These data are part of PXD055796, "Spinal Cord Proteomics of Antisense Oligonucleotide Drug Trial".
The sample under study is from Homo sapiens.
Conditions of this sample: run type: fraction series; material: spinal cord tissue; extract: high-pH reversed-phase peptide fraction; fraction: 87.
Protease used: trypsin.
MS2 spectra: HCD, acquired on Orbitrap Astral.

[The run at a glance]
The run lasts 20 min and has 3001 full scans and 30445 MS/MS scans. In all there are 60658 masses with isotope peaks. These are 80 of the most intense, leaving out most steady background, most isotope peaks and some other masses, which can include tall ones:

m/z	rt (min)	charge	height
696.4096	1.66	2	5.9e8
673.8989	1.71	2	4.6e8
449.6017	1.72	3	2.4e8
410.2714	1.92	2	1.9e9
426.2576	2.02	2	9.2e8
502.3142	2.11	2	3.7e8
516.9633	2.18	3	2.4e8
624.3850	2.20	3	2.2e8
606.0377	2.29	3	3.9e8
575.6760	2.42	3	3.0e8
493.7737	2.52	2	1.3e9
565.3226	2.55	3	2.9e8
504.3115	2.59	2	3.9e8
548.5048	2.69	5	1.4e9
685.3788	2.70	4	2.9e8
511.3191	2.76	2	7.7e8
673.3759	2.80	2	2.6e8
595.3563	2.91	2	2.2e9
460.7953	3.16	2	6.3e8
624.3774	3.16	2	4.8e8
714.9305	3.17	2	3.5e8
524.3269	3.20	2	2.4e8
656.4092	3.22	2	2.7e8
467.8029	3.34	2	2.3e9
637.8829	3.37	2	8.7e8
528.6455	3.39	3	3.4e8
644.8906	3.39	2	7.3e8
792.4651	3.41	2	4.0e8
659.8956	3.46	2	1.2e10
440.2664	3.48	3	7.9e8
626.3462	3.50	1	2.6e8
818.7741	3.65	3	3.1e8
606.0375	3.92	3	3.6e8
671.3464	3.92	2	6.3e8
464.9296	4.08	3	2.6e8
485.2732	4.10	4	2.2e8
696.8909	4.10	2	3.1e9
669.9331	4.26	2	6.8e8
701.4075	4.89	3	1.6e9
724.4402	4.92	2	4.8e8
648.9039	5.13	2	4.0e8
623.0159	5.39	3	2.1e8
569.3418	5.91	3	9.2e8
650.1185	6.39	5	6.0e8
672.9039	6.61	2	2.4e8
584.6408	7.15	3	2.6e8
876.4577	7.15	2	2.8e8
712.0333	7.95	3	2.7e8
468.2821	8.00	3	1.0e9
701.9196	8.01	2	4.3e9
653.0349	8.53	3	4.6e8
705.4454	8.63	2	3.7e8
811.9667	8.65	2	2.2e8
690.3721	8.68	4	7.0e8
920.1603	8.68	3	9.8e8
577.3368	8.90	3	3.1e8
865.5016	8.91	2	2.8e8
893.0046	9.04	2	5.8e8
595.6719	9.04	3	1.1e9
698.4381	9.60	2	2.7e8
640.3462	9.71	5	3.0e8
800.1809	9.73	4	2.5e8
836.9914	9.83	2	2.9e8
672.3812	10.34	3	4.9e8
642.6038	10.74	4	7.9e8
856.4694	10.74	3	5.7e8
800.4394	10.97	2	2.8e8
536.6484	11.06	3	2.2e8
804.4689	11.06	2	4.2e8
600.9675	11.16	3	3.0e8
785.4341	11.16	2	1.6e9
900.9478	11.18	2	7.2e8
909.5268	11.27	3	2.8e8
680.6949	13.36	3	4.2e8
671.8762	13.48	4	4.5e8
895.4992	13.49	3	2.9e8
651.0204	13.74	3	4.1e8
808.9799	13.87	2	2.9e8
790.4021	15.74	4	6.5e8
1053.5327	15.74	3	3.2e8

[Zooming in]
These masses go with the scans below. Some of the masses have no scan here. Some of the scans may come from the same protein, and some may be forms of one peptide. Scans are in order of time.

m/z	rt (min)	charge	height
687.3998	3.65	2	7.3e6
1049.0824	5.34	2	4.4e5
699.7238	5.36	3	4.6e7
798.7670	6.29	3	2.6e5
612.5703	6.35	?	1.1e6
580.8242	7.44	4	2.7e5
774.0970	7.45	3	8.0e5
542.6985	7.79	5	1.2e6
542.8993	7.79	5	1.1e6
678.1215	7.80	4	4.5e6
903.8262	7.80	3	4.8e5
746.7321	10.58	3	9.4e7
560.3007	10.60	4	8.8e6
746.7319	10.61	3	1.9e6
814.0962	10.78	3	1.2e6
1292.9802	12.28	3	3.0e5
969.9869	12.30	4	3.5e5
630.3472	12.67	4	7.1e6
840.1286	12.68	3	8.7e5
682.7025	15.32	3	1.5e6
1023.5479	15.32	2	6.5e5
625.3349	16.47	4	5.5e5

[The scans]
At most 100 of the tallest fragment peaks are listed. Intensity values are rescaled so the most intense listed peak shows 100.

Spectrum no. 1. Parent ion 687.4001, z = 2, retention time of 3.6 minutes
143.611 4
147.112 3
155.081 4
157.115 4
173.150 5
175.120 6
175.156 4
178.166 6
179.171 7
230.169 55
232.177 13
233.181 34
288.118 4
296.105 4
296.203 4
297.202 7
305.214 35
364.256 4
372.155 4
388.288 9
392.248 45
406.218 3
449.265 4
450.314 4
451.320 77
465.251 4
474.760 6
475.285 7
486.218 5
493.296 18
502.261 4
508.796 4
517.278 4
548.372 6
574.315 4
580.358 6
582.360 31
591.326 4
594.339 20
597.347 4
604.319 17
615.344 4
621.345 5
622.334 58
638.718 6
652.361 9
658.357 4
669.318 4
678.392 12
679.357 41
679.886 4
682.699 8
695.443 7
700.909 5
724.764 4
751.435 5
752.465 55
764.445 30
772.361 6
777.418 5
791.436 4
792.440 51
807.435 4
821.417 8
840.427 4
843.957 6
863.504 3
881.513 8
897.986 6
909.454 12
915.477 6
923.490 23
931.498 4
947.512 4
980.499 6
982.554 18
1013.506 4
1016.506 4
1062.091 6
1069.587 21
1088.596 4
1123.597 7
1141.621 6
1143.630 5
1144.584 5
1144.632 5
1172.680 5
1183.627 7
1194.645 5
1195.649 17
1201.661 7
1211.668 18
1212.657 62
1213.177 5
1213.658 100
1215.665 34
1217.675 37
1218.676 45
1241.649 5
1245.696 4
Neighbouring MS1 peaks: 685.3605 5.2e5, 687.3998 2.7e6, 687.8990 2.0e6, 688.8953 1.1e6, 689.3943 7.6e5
Call: [+304.2071]-STEGLMK[+304.2071] - firm
Protein: Citrate synthase, mitochondrial (CS, O75390)
Peaks accounted for: 451.320: y1, 582.360: y2, 695.443: y3, 752.465: y4, 881.513: y5, 982.554: y6, 392.248: b1, 493.296: b2, 622.334: b3, 679.357: b4, 792.440: b5, 923.490: b6, 863.504: y5-18, 475.285: b2-18, 604.319: b3-18, 364.256: a1, 594.339: a3, 764.445: a5, 678.392: parent-18(2+), 288.118: internal-TEG, 305.214: cleaved tag

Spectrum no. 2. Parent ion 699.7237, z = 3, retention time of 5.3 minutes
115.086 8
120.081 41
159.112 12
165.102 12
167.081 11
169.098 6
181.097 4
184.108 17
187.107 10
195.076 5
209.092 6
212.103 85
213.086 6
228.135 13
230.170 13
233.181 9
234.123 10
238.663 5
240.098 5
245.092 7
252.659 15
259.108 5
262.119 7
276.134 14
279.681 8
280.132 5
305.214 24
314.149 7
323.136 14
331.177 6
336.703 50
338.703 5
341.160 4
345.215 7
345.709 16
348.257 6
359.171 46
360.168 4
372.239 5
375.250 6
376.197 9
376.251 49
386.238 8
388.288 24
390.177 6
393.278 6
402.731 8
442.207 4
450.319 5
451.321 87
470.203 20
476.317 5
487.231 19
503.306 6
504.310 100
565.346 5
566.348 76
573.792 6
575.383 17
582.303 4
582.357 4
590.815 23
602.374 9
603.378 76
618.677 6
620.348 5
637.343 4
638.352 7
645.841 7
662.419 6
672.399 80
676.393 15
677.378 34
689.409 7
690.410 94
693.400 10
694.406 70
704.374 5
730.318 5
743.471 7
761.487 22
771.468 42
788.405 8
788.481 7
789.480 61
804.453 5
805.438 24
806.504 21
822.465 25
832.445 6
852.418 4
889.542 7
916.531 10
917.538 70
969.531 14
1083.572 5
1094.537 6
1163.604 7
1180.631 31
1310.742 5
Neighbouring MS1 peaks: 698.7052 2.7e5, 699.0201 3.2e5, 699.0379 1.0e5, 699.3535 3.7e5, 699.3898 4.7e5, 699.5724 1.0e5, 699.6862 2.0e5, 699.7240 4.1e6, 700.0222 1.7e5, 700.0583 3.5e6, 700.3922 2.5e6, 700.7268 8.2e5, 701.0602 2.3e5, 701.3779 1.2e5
Call: [+304.2071]-AQVSVQPNFQQDK[+304.2071] - firm
Protein: Prostaglandin-H2 D-isomerase (PTGDS, P41222)
Peaks accounted for: 451.321: y1, 566.348: y2, 694.406: y3, 822.465: y4, 969.531: y5, 1083.572: y6, 1180.631: y7, 590.815: y7(2+), 704.374: y9(2+), 376.251: b1, 504.310: b2, 603.378: b3, 690.410: b4, 789.480: b5, 917.538: b6, 676.393: y3-18, 677.378: y3-17, 338.703: y3-18(2+), 804.453: y4-18, 805.438: y4-17, 402.731: y4-18(2+), 1163.604: y7-17, 582.303: y7-17(2+), 645.841: y8-18(2+), 672.399: b4-18, 771.468: b5-18, 348.257: a1, 476.317: a2, 575.383: a3, 662.419: a4, 761.487: a5, 889.542: a6, 159.112: internal-VS-28, 169.098: internal-VS-18, 184.108: internal-PN-28, 187.107: internal-VS, 212.103: internal-PN, 228.135: internal-QV, 234.123: internal-NF-28, 262.119: internal-NF, 276.134: internal-FQ, 359.171: internal-PNF, 390.177: internal-NFQ, 487.231: internal-QPNF, 730.318: internal-PNFQQD, 120.081: imm F, 305.214: cleaved tag

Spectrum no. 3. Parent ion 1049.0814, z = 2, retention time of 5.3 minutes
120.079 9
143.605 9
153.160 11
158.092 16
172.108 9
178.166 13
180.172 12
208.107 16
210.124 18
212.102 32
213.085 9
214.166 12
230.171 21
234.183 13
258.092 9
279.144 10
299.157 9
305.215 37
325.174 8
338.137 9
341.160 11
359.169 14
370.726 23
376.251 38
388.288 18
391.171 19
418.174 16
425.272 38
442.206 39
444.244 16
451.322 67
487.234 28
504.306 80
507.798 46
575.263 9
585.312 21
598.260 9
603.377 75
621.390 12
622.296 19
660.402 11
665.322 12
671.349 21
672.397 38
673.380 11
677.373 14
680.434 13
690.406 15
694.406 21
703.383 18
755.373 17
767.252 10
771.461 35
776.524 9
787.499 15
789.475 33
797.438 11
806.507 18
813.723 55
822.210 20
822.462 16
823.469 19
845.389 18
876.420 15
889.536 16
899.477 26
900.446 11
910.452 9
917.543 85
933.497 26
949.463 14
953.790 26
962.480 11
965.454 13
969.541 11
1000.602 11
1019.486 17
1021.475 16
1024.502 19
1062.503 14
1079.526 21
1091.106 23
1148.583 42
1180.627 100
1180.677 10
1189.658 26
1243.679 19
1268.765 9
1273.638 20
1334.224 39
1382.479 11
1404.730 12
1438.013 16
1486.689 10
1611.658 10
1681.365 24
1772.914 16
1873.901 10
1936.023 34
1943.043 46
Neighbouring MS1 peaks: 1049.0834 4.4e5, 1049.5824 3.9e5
Same neutral mass as scan 2, in a different charge state and at about the same time. Shared peaks include that scan's b4, b5, b6, y1, y3, y4, y5 and y7.
Call: [+304.2071]-AQVSVQPNFQQDK[+304.2071] - firm
Protein: Prostaglandin-H2 D-isomerase (PTGDS, P41222)
Peaks accounted for: 451.322: y1, 694.406: y3, 822.462: y4, 969.541: y5, 1180.627: y7, 797.438: y11(2+), 376.251: b1, 504.306: b2, 603.377: b3, 690.406: b4, 789.475: b5, 917.543: b6, 677.373: y3-17, 672.397: b4-18, 673.380: b4-17, 771.461: b5-18, 889.536: a6, 359.169: internal-PNF, 120.079: imm F, 305.215: cleaved tag

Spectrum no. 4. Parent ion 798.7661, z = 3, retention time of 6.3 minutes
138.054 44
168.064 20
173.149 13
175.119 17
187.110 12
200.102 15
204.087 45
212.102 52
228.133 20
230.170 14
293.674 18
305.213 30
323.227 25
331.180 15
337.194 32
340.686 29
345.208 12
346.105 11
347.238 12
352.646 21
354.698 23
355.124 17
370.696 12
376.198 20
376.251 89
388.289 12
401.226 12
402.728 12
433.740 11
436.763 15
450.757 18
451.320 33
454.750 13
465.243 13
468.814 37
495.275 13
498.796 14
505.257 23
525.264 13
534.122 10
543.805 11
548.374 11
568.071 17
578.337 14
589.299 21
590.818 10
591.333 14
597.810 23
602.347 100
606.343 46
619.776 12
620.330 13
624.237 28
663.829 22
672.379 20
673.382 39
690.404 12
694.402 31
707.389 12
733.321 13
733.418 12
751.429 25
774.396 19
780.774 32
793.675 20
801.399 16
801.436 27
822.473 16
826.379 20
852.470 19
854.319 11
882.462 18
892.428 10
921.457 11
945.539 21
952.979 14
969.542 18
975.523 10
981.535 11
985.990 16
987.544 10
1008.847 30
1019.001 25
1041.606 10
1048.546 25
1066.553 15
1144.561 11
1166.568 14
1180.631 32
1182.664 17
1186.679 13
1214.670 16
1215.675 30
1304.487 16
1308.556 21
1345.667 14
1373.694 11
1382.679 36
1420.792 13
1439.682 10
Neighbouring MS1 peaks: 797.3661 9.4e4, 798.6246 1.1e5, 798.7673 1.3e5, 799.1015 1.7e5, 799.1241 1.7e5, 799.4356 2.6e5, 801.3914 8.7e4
Compared with scan 2, the neutral mass is about 297.13 Da heavier. Recurring here: that scan's b1, y1, y3, y4, y5, y7 and y7(2+). Moved by the same mass: scan 2's b2 to 801.436 (b5 here), b4 to 987.544 (b7 here), b6 to 1214.670 (b9 here).
Call: [+304.2071]-APEAQVSVQPNFQQDK[+304.2071] - firm
Protein: Prostaglandin-H2 D-isomerase (PTGDS, P41222)
Peaks accounted for: 451.320: y1, 694.402: y3, 822.473: y4, 969.542: y5, 1180.631: y7, 590.818: y7(2+), 376.251: b1, 602.347: b3, 673.382: b4, 801.436: b5, 987.544: b7, 1214.670: b9, 402.728: y4-18(2+), 1066.553: y6-17, 952.979: y14-17(2+), 1186.679: a9, 525.264: internal-PEAQV, 305.213: cleaved tag

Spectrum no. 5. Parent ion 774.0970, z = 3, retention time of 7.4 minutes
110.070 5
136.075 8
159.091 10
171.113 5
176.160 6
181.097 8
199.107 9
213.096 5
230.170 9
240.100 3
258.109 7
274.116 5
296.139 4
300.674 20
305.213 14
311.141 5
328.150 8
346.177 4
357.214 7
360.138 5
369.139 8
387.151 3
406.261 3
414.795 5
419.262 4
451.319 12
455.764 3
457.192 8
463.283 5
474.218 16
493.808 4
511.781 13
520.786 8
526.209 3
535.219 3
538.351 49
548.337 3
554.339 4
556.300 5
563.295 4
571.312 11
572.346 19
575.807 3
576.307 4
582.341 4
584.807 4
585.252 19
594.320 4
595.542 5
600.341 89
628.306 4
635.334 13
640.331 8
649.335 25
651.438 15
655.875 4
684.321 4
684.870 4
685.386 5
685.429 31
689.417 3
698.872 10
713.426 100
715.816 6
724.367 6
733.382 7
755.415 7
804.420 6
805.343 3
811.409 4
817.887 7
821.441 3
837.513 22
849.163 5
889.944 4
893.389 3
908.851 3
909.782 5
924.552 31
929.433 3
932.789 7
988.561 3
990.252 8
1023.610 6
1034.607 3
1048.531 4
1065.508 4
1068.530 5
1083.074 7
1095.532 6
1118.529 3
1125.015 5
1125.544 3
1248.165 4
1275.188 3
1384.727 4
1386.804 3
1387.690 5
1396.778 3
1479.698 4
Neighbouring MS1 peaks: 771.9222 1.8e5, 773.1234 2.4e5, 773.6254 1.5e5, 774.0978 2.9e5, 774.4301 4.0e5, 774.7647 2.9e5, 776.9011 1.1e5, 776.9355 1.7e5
Call: [+304.2071]-TGHIPTEEQVSWLSK[+304.2071] - firm
Protein: Citrate synthase, mitochondrial (CS, O75390)
Peaks accounted for: 451.319: y1, 538.351: y2, 651.438: y3, 837.513: y4, 419.262: y4(2+), 924.552: y5, 1023.610: y6, 406.261: b1, 463.283: b2, 600.341: b3, 300.674: b3(2+), 713.426: b4, 357.214: b4(2+), 520.786: b7(2+), 649.335: b9(2+), 698.872: b10(2+), 511.781: b7-18(2+), 576.307: b8-18(2+), 640.331: b9-18(2+), 733.382: b11-18(2+), 572.346: a3, 685.429: a4, 171.113: internal-PT-28, 181.097: internal-PT-18, 199.107: internal-PT, 240.100: internal-EQ-18, 258.109: internal-EQ, 274.116: internal-SW, 328.150: internal-PTE, 360.138: internal-TEE, 369.139: internal-EEQ-18, 387.151: internal-EEQ, 457.192: internal-PTEE, 585.252: internal-PTEEQ, 684.321: internal-PTEEQV, 110.070: imm H, 159.091: imm W, 305.213: cleaved tag

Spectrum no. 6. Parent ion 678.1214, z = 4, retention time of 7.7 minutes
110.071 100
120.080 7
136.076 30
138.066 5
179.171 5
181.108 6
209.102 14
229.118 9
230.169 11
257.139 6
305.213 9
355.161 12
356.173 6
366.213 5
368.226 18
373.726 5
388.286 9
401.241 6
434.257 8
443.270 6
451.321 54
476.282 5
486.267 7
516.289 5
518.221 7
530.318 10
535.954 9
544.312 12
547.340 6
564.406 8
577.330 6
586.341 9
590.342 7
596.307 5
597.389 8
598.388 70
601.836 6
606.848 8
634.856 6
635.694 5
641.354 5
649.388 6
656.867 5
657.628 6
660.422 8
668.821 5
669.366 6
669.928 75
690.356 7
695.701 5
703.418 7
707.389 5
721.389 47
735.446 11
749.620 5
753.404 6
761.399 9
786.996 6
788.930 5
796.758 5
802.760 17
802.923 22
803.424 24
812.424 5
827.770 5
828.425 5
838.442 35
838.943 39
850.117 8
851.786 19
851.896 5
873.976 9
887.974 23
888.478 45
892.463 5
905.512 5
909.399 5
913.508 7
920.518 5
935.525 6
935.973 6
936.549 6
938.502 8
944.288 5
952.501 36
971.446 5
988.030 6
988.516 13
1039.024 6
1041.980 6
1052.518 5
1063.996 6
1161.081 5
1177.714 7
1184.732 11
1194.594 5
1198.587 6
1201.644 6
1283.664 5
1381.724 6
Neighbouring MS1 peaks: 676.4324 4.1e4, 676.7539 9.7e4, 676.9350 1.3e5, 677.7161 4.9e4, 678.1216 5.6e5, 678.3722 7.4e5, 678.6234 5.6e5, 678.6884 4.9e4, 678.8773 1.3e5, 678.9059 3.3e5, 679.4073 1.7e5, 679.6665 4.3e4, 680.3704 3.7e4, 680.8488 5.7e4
Call: [+304.2071]-AVDRPMLPQEYAVEAHFK[+304.2071] - firm
Protein: Arf-GAP with dual PH domain-containing protein 1 (ADAP1, O75689)
Peaks accounted for: 451.321: y1, 598.388: y2, 735.446: y3, 368.226: y3(2+), 935.525: y5, 634.856: y8(2+), 707.389: y15(3+), 590.342: b3, 373.726: b4(2+), 544.312: b7(2+), 656.867: b9(2+), 721.389: b10(2+), 802.923: b11(2+), 838.442: b12(2+), 887.974: b13(2+), 952.501: b14(2+), 988.030: b15(2+), 690.356: y9-18(2+), 803.424: y11-17(2+), 181.108: internal-AH-28, 209.102: internal-AH, 229.118: internal-VE, 355.161: internal-PQE, 356.173: internal-AHF, 518.221: internal-PQEY, 110.071: imm H, 120.080: imm F, 136.076: imm Y, 305.213: cleaved tag, 838.943: b12(2+)+i, 888.478: b13(2+)+i

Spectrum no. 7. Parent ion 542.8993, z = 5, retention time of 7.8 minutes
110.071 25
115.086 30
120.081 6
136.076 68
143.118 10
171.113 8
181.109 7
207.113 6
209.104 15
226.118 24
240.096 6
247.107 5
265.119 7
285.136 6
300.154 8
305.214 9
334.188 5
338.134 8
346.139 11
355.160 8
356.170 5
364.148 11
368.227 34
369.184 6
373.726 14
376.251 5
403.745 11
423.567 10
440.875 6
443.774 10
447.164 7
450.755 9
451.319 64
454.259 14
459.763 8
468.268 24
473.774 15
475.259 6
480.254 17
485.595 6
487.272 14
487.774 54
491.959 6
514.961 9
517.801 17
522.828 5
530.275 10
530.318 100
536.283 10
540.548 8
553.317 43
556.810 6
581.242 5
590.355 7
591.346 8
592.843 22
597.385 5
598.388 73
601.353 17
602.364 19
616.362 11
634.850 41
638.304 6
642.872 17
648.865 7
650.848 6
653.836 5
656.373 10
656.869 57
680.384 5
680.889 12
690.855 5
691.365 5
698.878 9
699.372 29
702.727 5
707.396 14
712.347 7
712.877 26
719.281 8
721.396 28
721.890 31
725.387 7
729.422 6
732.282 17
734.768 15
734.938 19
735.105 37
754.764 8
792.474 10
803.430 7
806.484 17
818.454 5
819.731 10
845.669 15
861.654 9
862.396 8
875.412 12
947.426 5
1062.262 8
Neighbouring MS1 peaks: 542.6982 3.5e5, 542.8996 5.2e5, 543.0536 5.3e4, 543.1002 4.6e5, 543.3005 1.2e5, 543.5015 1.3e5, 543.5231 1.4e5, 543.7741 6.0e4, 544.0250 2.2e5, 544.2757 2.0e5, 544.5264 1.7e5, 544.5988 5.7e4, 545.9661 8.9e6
Call: [+304.2071]-AVDRPMLPQEYAVEAHFK[+304.2071] via the M+1 peak - firm
Protein: Arf-GAP with dual PH domain-containing protein 1 (ADAP1, O75689)
Peaks accounted for: 451.319: y1, 598.388: y2, 368.227: y3(2+), 806.484: y4, 403.745: y4(2+), 468.268: y5(2+), 517.801: y6(2+), 553.317: y7(2+), 634.850: y8(2+), 423.567: y8(3+), 699.372: y9(2+), 376.251: b1, 373.726: b4(2+), 487.774: b6(2+), 592.843: b8(2+), 656.869: b9(2+), 721.396: b10(2+), 690.855: y9-17(2+), 729.422: b4-17, 712.877: b10-17(2+), 143.118: internal-AV-28, 171.113: internal-AV, 181.109: internal-AH-28, 209.104: internal-AH, 226.118: internal-PQ, 285.136: internal-HF, 300.154: internal-AVE, 346.139: internal-EYA-18, 355.160: internal-PQE, 356.170: internal-AHF, 364.148: internal-EYA, 110.071: imm H, 120.081: imm F, 136.076: imm Y, 305.214: cleaved tag

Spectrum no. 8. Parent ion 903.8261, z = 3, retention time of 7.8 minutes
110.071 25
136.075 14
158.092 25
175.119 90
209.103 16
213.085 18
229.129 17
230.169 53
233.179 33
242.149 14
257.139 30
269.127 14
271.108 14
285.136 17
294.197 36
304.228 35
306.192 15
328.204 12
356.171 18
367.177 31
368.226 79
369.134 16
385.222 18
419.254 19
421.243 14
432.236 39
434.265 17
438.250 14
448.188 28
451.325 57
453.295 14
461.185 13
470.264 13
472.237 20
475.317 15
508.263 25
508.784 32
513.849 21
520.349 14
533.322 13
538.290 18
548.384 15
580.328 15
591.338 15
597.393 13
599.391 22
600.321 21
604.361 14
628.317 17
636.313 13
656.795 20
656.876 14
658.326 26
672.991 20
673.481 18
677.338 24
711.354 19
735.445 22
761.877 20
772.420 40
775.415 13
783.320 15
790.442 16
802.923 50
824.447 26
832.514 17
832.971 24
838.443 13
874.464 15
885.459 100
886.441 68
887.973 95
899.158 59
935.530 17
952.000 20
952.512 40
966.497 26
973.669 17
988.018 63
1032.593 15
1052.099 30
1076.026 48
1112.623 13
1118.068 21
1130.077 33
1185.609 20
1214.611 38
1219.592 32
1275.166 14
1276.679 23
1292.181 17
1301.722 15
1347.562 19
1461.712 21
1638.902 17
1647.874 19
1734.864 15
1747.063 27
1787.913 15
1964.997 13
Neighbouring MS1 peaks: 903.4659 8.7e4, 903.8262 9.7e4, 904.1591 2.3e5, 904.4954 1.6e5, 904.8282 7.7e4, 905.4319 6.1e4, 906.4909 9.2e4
Same neutral mass as scan 6, at another charge and at about the same time. Shared peaks include scan 6's b12(2+), b13(2+), b14(2+), b15(2+), y1, y3, y3(2+) and y5.
Call: [+304.2071]-AVDRPMLPQEYAVEAHFK[+304.2071] - good
Protein: Arf-GAP with dual PH domain-containing protein 1 (ADAP1, O75689)
Peaks accounted for: 451.325: y1, 735.445: y3, 368.226: y3(2+), 935.530: y5, 1118.068: y16(2+), 475.317: b2, 656.876: b9(2+), 802.923: b11(2+), 838.443: b12(2+), 887.973: b13(2+), 952.512: b14(2+), 988.018: b15(2+), 1130.077: b17(2+), 356.171: internal-AHF, 110.071: imm H, 136.075: imm Y

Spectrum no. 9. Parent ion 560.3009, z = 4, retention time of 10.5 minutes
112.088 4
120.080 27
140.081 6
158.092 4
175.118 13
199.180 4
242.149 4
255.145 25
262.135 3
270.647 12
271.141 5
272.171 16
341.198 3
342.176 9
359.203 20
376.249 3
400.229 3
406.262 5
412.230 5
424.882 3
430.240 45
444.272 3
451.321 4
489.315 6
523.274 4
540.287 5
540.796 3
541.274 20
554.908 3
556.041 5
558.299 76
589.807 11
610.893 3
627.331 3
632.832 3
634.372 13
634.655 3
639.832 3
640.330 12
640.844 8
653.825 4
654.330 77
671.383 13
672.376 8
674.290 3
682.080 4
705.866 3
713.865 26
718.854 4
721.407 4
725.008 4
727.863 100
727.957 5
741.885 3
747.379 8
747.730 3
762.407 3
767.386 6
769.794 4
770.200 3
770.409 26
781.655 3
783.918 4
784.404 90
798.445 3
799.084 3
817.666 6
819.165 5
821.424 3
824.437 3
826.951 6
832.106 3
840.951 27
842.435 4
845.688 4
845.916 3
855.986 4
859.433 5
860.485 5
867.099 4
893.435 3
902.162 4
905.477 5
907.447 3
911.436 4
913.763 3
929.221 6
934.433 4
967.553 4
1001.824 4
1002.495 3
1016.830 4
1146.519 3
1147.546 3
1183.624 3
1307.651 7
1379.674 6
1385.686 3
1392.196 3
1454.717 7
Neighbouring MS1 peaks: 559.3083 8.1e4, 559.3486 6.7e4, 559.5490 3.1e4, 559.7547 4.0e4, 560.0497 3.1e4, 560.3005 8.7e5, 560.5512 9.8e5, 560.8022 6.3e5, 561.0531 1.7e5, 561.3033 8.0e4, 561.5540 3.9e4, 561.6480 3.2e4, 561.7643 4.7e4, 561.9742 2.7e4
Call: [+304.2071]-TLDSWRDEFLIQASPR - firm
Protein: Ras-related protein Rab-7a (RAB7A, P51149)
Peaks accounted for: 175.118: y1, 272.171: y2, 359.203: y3, 430.240: y4, 558.299: y5, 671.383: y6, 406.262: b1, 634.372: b3, 721.407: b4, 589.807: b7(2+), 1307.651: b8, 654.330: b8(2+), 1454.717: b9, 727.863: b9(2+), 784.404: b10(2+), 840.951: b11(2+), 158.092: y1-17, 255.145: y2-17, 342.176: y3-17, 412.230: y4-18, 540.287: y5-18, 541.274: y5-17, 270.647: y5-18(2+), 271.141: y5-17(2+), 718.854: b9-18(2+), 556.041: parent-17(4+), 242.149: internal-IQ, 112.088: imm R-17, 120.080: imm F

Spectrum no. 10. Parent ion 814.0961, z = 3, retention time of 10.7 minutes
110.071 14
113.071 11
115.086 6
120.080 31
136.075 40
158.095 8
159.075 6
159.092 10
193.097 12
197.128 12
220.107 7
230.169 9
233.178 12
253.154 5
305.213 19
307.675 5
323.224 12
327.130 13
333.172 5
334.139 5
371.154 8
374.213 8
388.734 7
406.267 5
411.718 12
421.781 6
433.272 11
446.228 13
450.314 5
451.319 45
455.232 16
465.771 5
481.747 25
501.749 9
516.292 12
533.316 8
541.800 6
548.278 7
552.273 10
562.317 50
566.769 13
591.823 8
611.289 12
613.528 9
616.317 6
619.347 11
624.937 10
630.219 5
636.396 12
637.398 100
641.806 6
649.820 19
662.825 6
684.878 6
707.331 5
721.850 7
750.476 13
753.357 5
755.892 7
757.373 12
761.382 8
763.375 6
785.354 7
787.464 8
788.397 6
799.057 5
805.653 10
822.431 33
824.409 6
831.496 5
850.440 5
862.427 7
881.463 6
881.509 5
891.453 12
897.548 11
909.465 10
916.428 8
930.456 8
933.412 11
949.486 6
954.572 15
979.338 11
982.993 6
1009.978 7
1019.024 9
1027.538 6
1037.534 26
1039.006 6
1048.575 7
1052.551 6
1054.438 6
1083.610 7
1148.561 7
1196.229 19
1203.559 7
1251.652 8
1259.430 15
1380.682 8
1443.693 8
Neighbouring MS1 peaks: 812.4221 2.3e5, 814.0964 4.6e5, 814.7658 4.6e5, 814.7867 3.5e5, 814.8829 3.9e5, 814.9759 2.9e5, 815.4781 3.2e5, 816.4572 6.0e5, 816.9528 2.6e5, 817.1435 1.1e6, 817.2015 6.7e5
Call: [+304.2071]-QEPYSAGYREGFLWK[+304.2071] via the M+1 peak - good
Protein: Arf-GAP with dual PH domain-containing protein 1 (ADAP1, O75689)
Peaks accounted for: 451.319: y1, 637.398: y2, 750.476: y3, 897.548: y4, 954.572: y5, 1083.610: y6, 433.272: b1, 562.317: b2, 822.431: b4, 909.465: b5, 1037.534: b7, 533.316: y6-18(2+), 891.453: b5-18, 763.375: b11-17(2+), 881.463: a5, 334.139: internal-EGF, 120.080: imm F, 136.075: imm Y, 159.092: imm W, 305.213: cleaved tag

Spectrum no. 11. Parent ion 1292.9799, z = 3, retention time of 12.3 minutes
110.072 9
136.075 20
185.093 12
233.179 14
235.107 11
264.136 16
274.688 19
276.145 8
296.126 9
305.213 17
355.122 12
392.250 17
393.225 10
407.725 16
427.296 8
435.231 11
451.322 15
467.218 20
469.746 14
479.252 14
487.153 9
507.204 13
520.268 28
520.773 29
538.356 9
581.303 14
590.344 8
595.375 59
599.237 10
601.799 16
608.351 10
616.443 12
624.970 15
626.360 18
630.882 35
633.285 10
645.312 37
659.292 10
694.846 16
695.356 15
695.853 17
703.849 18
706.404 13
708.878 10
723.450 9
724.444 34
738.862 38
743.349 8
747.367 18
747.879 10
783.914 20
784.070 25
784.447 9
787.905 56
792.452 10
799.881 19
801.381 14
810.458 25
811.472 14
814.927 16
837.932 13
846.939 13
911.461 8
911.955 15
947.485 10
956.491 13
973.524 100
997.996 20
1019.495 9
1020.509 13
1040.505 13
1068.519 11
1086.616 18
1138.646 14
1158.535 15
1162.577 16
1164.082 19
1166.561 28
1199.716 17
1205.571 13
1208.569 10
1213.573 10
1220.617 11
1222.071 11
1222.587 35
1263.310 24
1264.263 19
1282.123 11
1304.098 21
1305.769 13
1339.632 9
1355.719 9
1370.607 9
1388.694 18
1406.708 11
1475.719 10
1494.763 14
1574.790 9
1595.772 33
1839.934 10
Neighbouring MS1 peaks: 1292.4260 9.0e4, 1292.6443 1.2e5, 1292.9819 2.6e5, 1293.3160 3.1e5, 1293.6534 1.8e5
Call: [+304.2071]-SPHWGSTYSVSVVETDYDQYALLYSQGSK[+304.2071] via the M+1 peak - firm
Protein: Prostaglandin-H2 D-isomerase (PTGDS, P41222)
Peaks accounted for: 451.322: y1, 538.356: y2, 595.375: y3, 810.458: y5, 973.524: y6, 1086.616: y7, 1199.716: y8, 1839.934: y13, 392.250: b1, 626.360: b3, 435.231: b5(2+), 956.491: b6, 1220.617: b8, 1406.708: b10, 703.849: b10(2+), 747.367: b11(2+), 1222.071: b19(2+), 706.404: y4-17, 792.452: y5-18, 708.878: y10-17(2+), 911.461: y13-18(2+), 911.955: y13-17(2+), 1019.495: y15-18(2+), 608.351: b3-18, 469.746: b6-18(2+), 520.268: b7-18(2+), 601.799: b8-18(2+), 645.312: b9-18(2+), 1388.694: b10-18, 694.846: b10-18(2+), 1475.719: b11-18, 1574.790: b12-18, 787.905: b12-18(2+), 1213.573: b19-17(2+), 235.107: internal-YA, 110.072: imm H, 136.075: imm Y, 305.213: cleaved tag, 520.773: b7-18(2+)+i

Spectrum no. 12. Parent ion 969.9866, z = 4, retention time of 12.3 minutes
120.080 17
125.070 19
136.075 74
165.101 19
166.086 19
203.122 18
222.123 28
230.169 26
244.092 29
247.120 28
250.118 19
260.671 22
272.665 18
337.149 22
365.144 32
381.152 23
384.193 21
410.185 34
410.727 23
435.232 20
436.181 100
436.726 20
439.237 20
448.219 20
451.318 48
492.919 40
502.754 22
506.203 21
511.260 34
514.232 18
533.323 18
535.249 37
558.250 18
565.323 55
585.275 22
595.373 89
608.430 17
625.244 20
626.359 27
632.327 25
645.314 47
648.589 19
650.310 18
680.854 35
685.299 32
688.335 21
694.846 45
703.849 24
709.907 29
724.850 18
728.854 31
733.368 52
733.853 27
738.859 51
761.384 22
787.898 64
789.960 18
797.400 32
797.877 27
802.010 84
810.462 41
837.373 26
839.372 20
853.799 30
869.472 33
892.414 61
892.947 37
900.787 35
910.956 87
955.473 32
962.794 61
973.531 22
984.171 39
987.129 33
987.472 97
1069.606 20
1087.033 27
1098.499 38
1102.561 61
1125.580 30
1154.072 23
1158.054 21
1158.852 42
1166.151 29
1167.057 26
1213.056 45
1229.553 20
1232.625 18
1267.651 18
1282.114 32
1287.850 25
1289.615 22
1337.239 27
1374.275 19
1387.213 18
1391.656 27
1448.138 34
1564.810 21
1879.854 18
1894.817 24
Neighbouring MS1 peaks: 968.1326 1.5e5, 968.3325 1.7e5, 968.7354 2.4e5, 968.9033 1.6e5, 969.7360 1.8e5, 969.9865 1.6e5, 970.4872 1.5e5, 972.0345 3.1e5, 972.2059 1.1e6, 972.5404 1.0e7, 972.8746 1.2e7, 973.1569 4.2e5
Call: [+304.2071]-SPHWGSTYSVSVVETDYDQYALLYSQGSK[+304.2071] via the M+1 peak - good
Protein: Prostaglandin-H2 D-isomerase (PTGDS, P41222)
Peaks accounted for: 451.318: y1, 595.373: y3, 810.462: y5, 973.531: y6, 626.359: b3, 869.472: b5, 435.232: b5(2+), 703.849: b10(2+), 910.956: b14(2+), 1158.054: b18(2+), 260.671: y2-18(2+), 1289.615: b9-18, 645.314: b9-18(2+), 694.846: b10-18(2+), 787.898: b12-18(2+), 1213.056: b19-18(2+), 436.181: internal-YSQG, 136.075: imm Y

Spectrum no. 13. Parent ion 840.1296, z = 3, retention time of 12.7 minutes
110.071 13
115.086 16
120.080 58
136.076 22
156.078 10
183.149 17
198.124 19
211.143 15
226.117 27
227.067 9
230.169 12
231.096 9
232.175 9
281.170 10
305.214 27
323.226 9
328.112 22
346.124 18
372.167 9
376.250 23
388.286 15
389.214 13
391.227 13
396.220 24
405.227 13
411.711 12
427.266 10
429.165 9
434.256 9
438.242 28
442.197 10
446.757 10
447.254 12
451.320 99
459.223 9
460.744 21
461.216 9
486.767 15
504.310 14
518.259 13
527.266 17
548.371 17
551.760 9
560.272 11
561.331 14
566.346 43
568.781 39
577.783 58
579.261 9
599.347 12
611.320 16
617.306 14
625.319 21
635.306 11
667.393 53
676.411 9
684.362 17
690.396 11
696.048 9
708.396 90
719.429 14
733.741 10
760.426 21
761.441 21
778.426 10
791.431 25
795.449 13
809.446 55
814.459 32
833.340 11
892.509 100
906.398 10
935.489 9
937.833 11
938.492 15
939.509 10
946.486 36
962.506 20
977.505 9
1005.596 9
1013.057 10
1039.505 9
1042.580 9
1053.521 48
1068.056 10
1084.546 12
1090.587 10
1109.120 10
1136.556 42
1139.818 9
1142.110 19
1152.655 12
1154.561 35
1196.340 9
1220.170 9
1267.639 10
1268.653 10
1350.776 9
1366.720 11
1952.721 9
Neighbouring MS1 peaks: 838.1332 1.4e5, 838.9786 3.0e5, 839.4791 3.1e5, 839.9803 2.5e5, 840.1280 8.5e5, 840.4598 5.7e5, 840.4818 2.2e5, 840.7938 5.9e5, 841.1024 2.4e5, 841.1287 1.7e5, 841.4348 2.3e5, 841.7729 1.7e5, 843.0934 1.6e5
Call: [+304.2071]-AQGFTEDTIVFLPQTDK[+304.2071] - firm
Protein: Prostaglandin-H2 D-isomerase (PTGDS, P41222)
Peaks accounted for: 451.320: y1, 566.346: y2, 667.393: y3, 795.449: y4, 892.509: y5, 446.757: y5(2+), 1005.596: y6, 1152.655: y7, 376.250: b1, 504.310: b2, 561.331: b3, 708.396: b4, 809.446: b5, 938.492: b6, 1053.521: b7, 1154.561: b8, 1267.639: b9, 1366.720: b10, 778.426: y4-17, 438.242: y5-17(2+), 690.396: b4-18, 791.431: b5-18, 1136.556: b8-18, 183.149: internal-LP-28, 198.124: internal-PQ-28, 211.143: internal-LP, 226.117: internal-PQ, 231.096: internal-TE, 328.112: internal-TED-18, 346.124: internal-TED, 120.080: imm F, 305.214: cleaved tag, 1268.653: b9+i

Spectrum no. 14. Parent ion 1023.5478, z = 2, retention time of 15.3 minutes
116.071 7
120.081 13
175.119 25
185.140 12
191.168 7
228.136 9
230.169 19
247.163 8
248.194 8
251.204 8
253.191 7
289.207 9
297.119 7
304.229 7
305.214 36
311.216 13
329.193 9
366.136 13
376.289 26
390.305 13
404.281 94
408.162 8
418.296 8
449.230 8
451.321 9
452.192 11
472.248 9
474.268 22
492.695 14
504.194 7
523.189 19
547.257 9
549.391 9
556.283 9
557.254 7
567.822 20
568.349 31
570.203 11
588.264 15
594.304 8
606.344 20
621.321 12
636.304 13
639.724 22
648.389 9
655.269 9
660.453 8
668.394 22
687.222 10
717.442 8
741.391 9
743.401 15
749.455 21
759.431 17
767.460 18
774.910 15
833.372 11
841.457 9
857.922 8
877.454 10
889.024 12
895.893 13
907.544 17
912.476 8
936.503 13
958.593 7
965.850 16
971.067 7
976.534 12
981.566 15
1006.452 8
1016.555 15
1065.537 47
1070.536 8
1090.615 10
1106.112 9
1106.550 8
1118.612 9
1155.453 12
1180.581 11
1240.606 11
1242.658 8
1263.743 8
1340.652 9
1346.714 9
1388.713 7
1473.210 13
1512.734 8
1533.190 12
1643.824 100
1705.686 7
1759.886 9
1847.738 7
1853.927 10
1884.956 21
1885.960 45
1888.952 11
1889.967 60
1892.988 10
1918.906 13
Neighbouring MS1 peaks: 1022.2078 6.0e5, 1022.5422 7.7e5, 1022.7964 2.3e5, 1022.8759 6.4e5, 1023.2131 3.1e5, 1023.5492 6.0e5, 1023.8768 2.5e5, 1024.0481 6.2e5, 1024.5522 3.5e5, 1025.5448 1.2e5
Call: [+304.2071]-VYTVVDEMFLAGEIR - firm
Protein: AP-2 complex subunit sigma (AP2S1, P53680)
Peaks accounted for: 175.119: y1, 474.268: y4, 936.503: y8, 1065.537: y9, 1180.581: y10, 404.281: b1, 668.394: b3, 767.460: b4, 981.566: b6, 1388.713: b9, 749.455: b4-18, 376.289: a1, 408.162: internal-EMF, 523.189: internal-DEMF, 120.081: imm F, 305.214: cleaved tag

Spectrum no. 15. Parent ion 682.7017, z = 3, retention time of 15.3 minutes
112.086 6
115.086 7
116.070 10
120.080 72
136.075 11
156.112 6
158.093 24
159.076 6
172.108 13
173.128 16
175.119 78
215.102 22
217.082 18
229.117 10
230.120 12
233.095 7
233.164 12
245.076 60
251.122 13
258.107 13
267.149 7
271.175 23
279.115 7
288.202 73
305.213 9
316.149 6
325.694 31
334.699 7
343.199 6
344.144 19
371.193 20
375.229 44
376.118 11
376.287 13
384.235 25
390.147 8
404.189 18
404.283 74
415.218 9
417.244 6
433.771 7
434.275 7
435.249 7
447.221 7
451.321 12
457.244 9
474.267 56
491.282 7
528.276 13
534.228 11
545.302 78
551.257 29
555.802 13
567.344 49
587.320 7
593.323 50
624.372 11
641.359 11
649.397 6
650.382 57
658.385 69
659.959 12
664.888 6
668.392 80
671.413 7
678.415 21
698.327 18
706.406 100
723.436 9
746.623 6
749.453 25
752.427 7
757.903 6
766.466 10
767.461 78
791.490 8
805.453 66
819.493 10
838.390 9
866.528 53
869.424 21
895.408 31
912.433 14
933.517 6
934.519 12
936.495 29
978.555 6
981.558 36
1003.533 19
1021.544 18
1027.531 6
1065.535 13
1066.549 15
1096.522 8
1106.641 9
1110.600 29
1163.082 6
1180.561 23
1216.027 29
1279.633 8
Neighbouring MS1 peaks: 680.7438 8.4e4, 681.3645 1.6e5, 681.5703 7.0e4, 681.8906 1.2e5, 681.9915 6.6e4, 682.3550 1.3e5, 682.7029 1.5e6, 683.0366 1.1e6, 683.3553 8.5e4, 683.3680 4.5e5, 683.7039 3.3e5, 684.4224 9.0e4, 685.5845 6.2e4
The same neutral mass as scan 14, at another charge and at about the same time. Recurring here: that scan's b3, b4, b6, y1, y4, y8, y9 and y10.
Call: [+304.2071]-VYTVVDEMFLAGEIR - firm
Protein: AP-2 complex subunit sigma (AP2S1, P53680)
Peaks accounted for: 175.119: y1, 288.202: y2, 417.244: y3, 474.267: y4, 545.302: y5, 658.385: y6, 805.453: y7, 936.495: y8, 1065.535: y9, 1180.561: y10, 1279.633: y11, 404.283: b1, 567.344: b2, 668.392: b3, 767.461: b4, 866.528: b5, 981.558: b6, 1110.600: b7, 158.093: y1-17, 271.175: y2-17, 457.244: y4-17, 528.276: y5-17, 641.359: y6-17, 650.382: b3-18, 749.453: b4-18, 376.287: a1, 215.102: internal-VD, 217.082: internal-DE-28, 245.076: internal-DE, 251.122: internal-MF-28, 258.107: internal-AGE, 279.115: internal-MF, 344.144: internal-VDE, 371.193: internal-LAGE, 376.118: internal-DEM, 415.218: internal-TVVD, 112.086: imm R-17, 120.080: imm F, 136.075: imm Y, 305.213: cleaved tag

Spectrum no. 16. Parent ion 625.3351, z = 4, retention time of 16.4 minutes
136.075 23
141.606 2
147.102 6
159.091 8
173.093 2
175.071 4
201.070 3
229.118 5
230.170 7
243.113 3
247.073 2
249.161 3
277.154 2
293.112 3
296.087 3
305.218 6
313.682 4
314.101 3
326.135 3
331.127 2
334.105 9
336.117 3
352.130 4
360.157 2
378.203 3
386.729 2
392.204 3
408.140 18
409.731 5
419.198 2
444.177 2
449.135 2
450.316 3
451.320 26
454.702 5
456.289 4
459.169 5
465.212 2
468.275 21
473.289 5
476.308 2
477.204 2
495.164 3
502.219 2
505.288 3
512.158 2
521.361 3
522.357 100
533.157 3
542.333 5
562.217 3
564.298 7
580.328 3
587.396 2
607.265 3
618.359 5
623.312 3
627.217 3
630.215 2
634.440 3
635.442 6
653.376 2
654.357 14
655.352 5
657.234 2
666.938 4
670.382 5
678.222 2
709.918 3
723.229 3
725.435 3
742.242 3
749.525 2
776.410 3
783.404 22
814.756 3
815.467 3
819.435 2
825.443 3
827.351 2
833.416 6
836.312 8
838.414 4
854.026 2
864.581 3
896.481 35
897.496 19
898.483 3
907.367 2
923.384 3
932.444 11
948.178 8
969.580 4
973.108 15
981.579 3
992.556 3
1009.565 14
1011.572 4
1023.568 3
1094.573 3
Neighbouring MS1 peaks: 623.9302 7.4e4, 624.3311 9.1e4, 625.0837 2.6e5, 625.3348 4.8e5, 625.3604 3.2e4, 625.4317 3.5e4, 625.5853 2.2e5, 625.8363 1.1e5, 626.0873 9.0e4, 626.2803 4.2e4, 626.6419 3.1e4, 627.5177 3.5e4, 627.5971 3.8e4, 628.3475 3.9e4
Call: [+304.2071]-YWELIYEDSMDLIAK[+304.2071] via the M+1 peak - firm
Protein: Citrate synthase, mitochondrial (CS, O75390)
Peaks accounted for: 451.320: y1, 522.357: y2, 635.442: y3, 468.275: b1, 654.357: b2, 783.404: b3, 896.481: b4, 1009.565: b5, 981.579: a5, 229.118: internal-DL, 247.073: internal-MD, 249.161: internal-IY-28, 277.154: internal-IY, 293.112: internal-YE, 334.105: internal-DSM, 360.157: internal-MDL, 408.140: internal-YED, 449.135: internal-DSMD, 136.075: imm Y, 159.091: imm W

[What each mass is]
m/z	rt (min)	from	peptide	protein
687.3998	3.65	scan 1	[+304.2071]-STEGLMK[+304.2071]	CS
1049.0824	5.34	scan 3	[+304.2071]-AQVSVQPNFQQDK[+304.2071]	PTGDS
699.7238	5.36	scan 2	[+304.2071]-AQVSVQPNFQQDK[+304.2071]	PTGDS
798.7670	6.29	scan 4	[+304.2071]-APEAQVSVQPNFQQDK[+304.2071]	PTGDS
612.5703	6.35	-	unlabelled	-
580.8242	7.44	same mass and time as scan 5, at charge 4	[+304.2071]-TGHIPTEEQVSWLSK[+304.2071]	CS
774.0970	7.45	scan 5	[+304.2071]-TGHIPTEEQVSWLSK[+304.2071]	CS
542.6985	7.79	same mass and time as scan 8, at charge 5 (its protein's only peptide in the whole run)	[+304.2071]-AVDRPMLPQEYAVEAHFK[+304.2071]	ADAP1 (rests on one peptide)
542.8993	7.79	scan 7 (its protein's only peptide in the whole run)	[+304.2071]-AVDRPMLPQEYAVEAHFK[+304.2071] via the M+1 peak	ADAP1 (rests on one peptide)
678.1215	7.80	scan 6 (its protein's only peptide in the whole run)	[+304.2071]-AVDRPMLPQEYAVEAHFK[+304.2071]	ADAP1 (rests on one peptide)
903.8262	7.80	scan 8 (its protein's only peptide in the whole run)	[+304.2071]-AVDRPMLPQEYAVEAHFK[+304.2071]	ADAP1 (rests on one peptide)
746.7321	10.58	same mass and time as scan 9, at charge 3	[+304.2071]-TLDSWRDEFLIQASPR	RAB7A
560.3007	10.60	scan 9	[+304.2071]-TLDSWRDEFLIQASPR	RAB7A
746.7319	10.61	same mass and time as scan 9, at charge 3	[+304.2071]-TLDSWRDEFLIQASPR	RAB7A
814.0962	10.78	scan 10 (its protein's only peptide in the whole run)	[+304.2071]-QEPYSAGYREGFLWK[+304.2071] via the M+1 peak	ADAP1 (rests on one peptide)
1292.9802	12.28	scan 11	[+304.2071]-SPHWGSTYSVSVVETDYDQYALLYSQGSK[+304.2071] via the M+1 peak	PTGDS
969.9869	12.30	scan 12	[+304.2071]-SPHWGSTYSVSVVETDYDQYALLYSQGSK[+304.2071] via the M+1 peak	PTGDS
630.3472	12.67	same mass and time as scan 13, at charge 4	[+304.2071]-AQGFTEDTIVFLPQTDK[+304.2071]	PTGDS
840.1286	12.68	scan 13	[+304.2071]-AQGFTEDTIVFLPQTDK[+304.2071]	PTGDS
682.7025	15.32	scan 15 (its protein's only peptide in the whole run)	[+304.2071]-VYTVVDEMFLAGEIR	AP2S1 (rests on one peptide)
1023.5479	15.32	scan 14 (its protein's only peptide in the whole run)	[+304.2071]-VYTVVDEMFLAGEIR	AP2S1 (rests on one peptide)
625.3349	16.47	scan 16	[+304.2071]-YWELIYEDSMDLIAK[+304.2071] via the M+1 peak	CS

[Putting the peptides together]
- Scans 1, 5 and 16: 3 peptides of Citrate synthase, mitochondrial (CS, O75390). These scans cover residues 125-139, 194-208 and 453-459 of its 466 residues.
- Scans 2, 3, 4, 11, 12 and 13: 4 peptides of Prostaglandin-H2 D-isomerase (PTGDS, P41222). These scans cover residues 23-38, 109-137 and 169-185 of its 190 residues.
- Scans 6, 7, 8 and 10: 2 peptides of Arf-GAP with dual PH domain-containing protein 1 (ADAP1, O75689). These scans cover residues 124-138 and 354-371 of its 374 residues.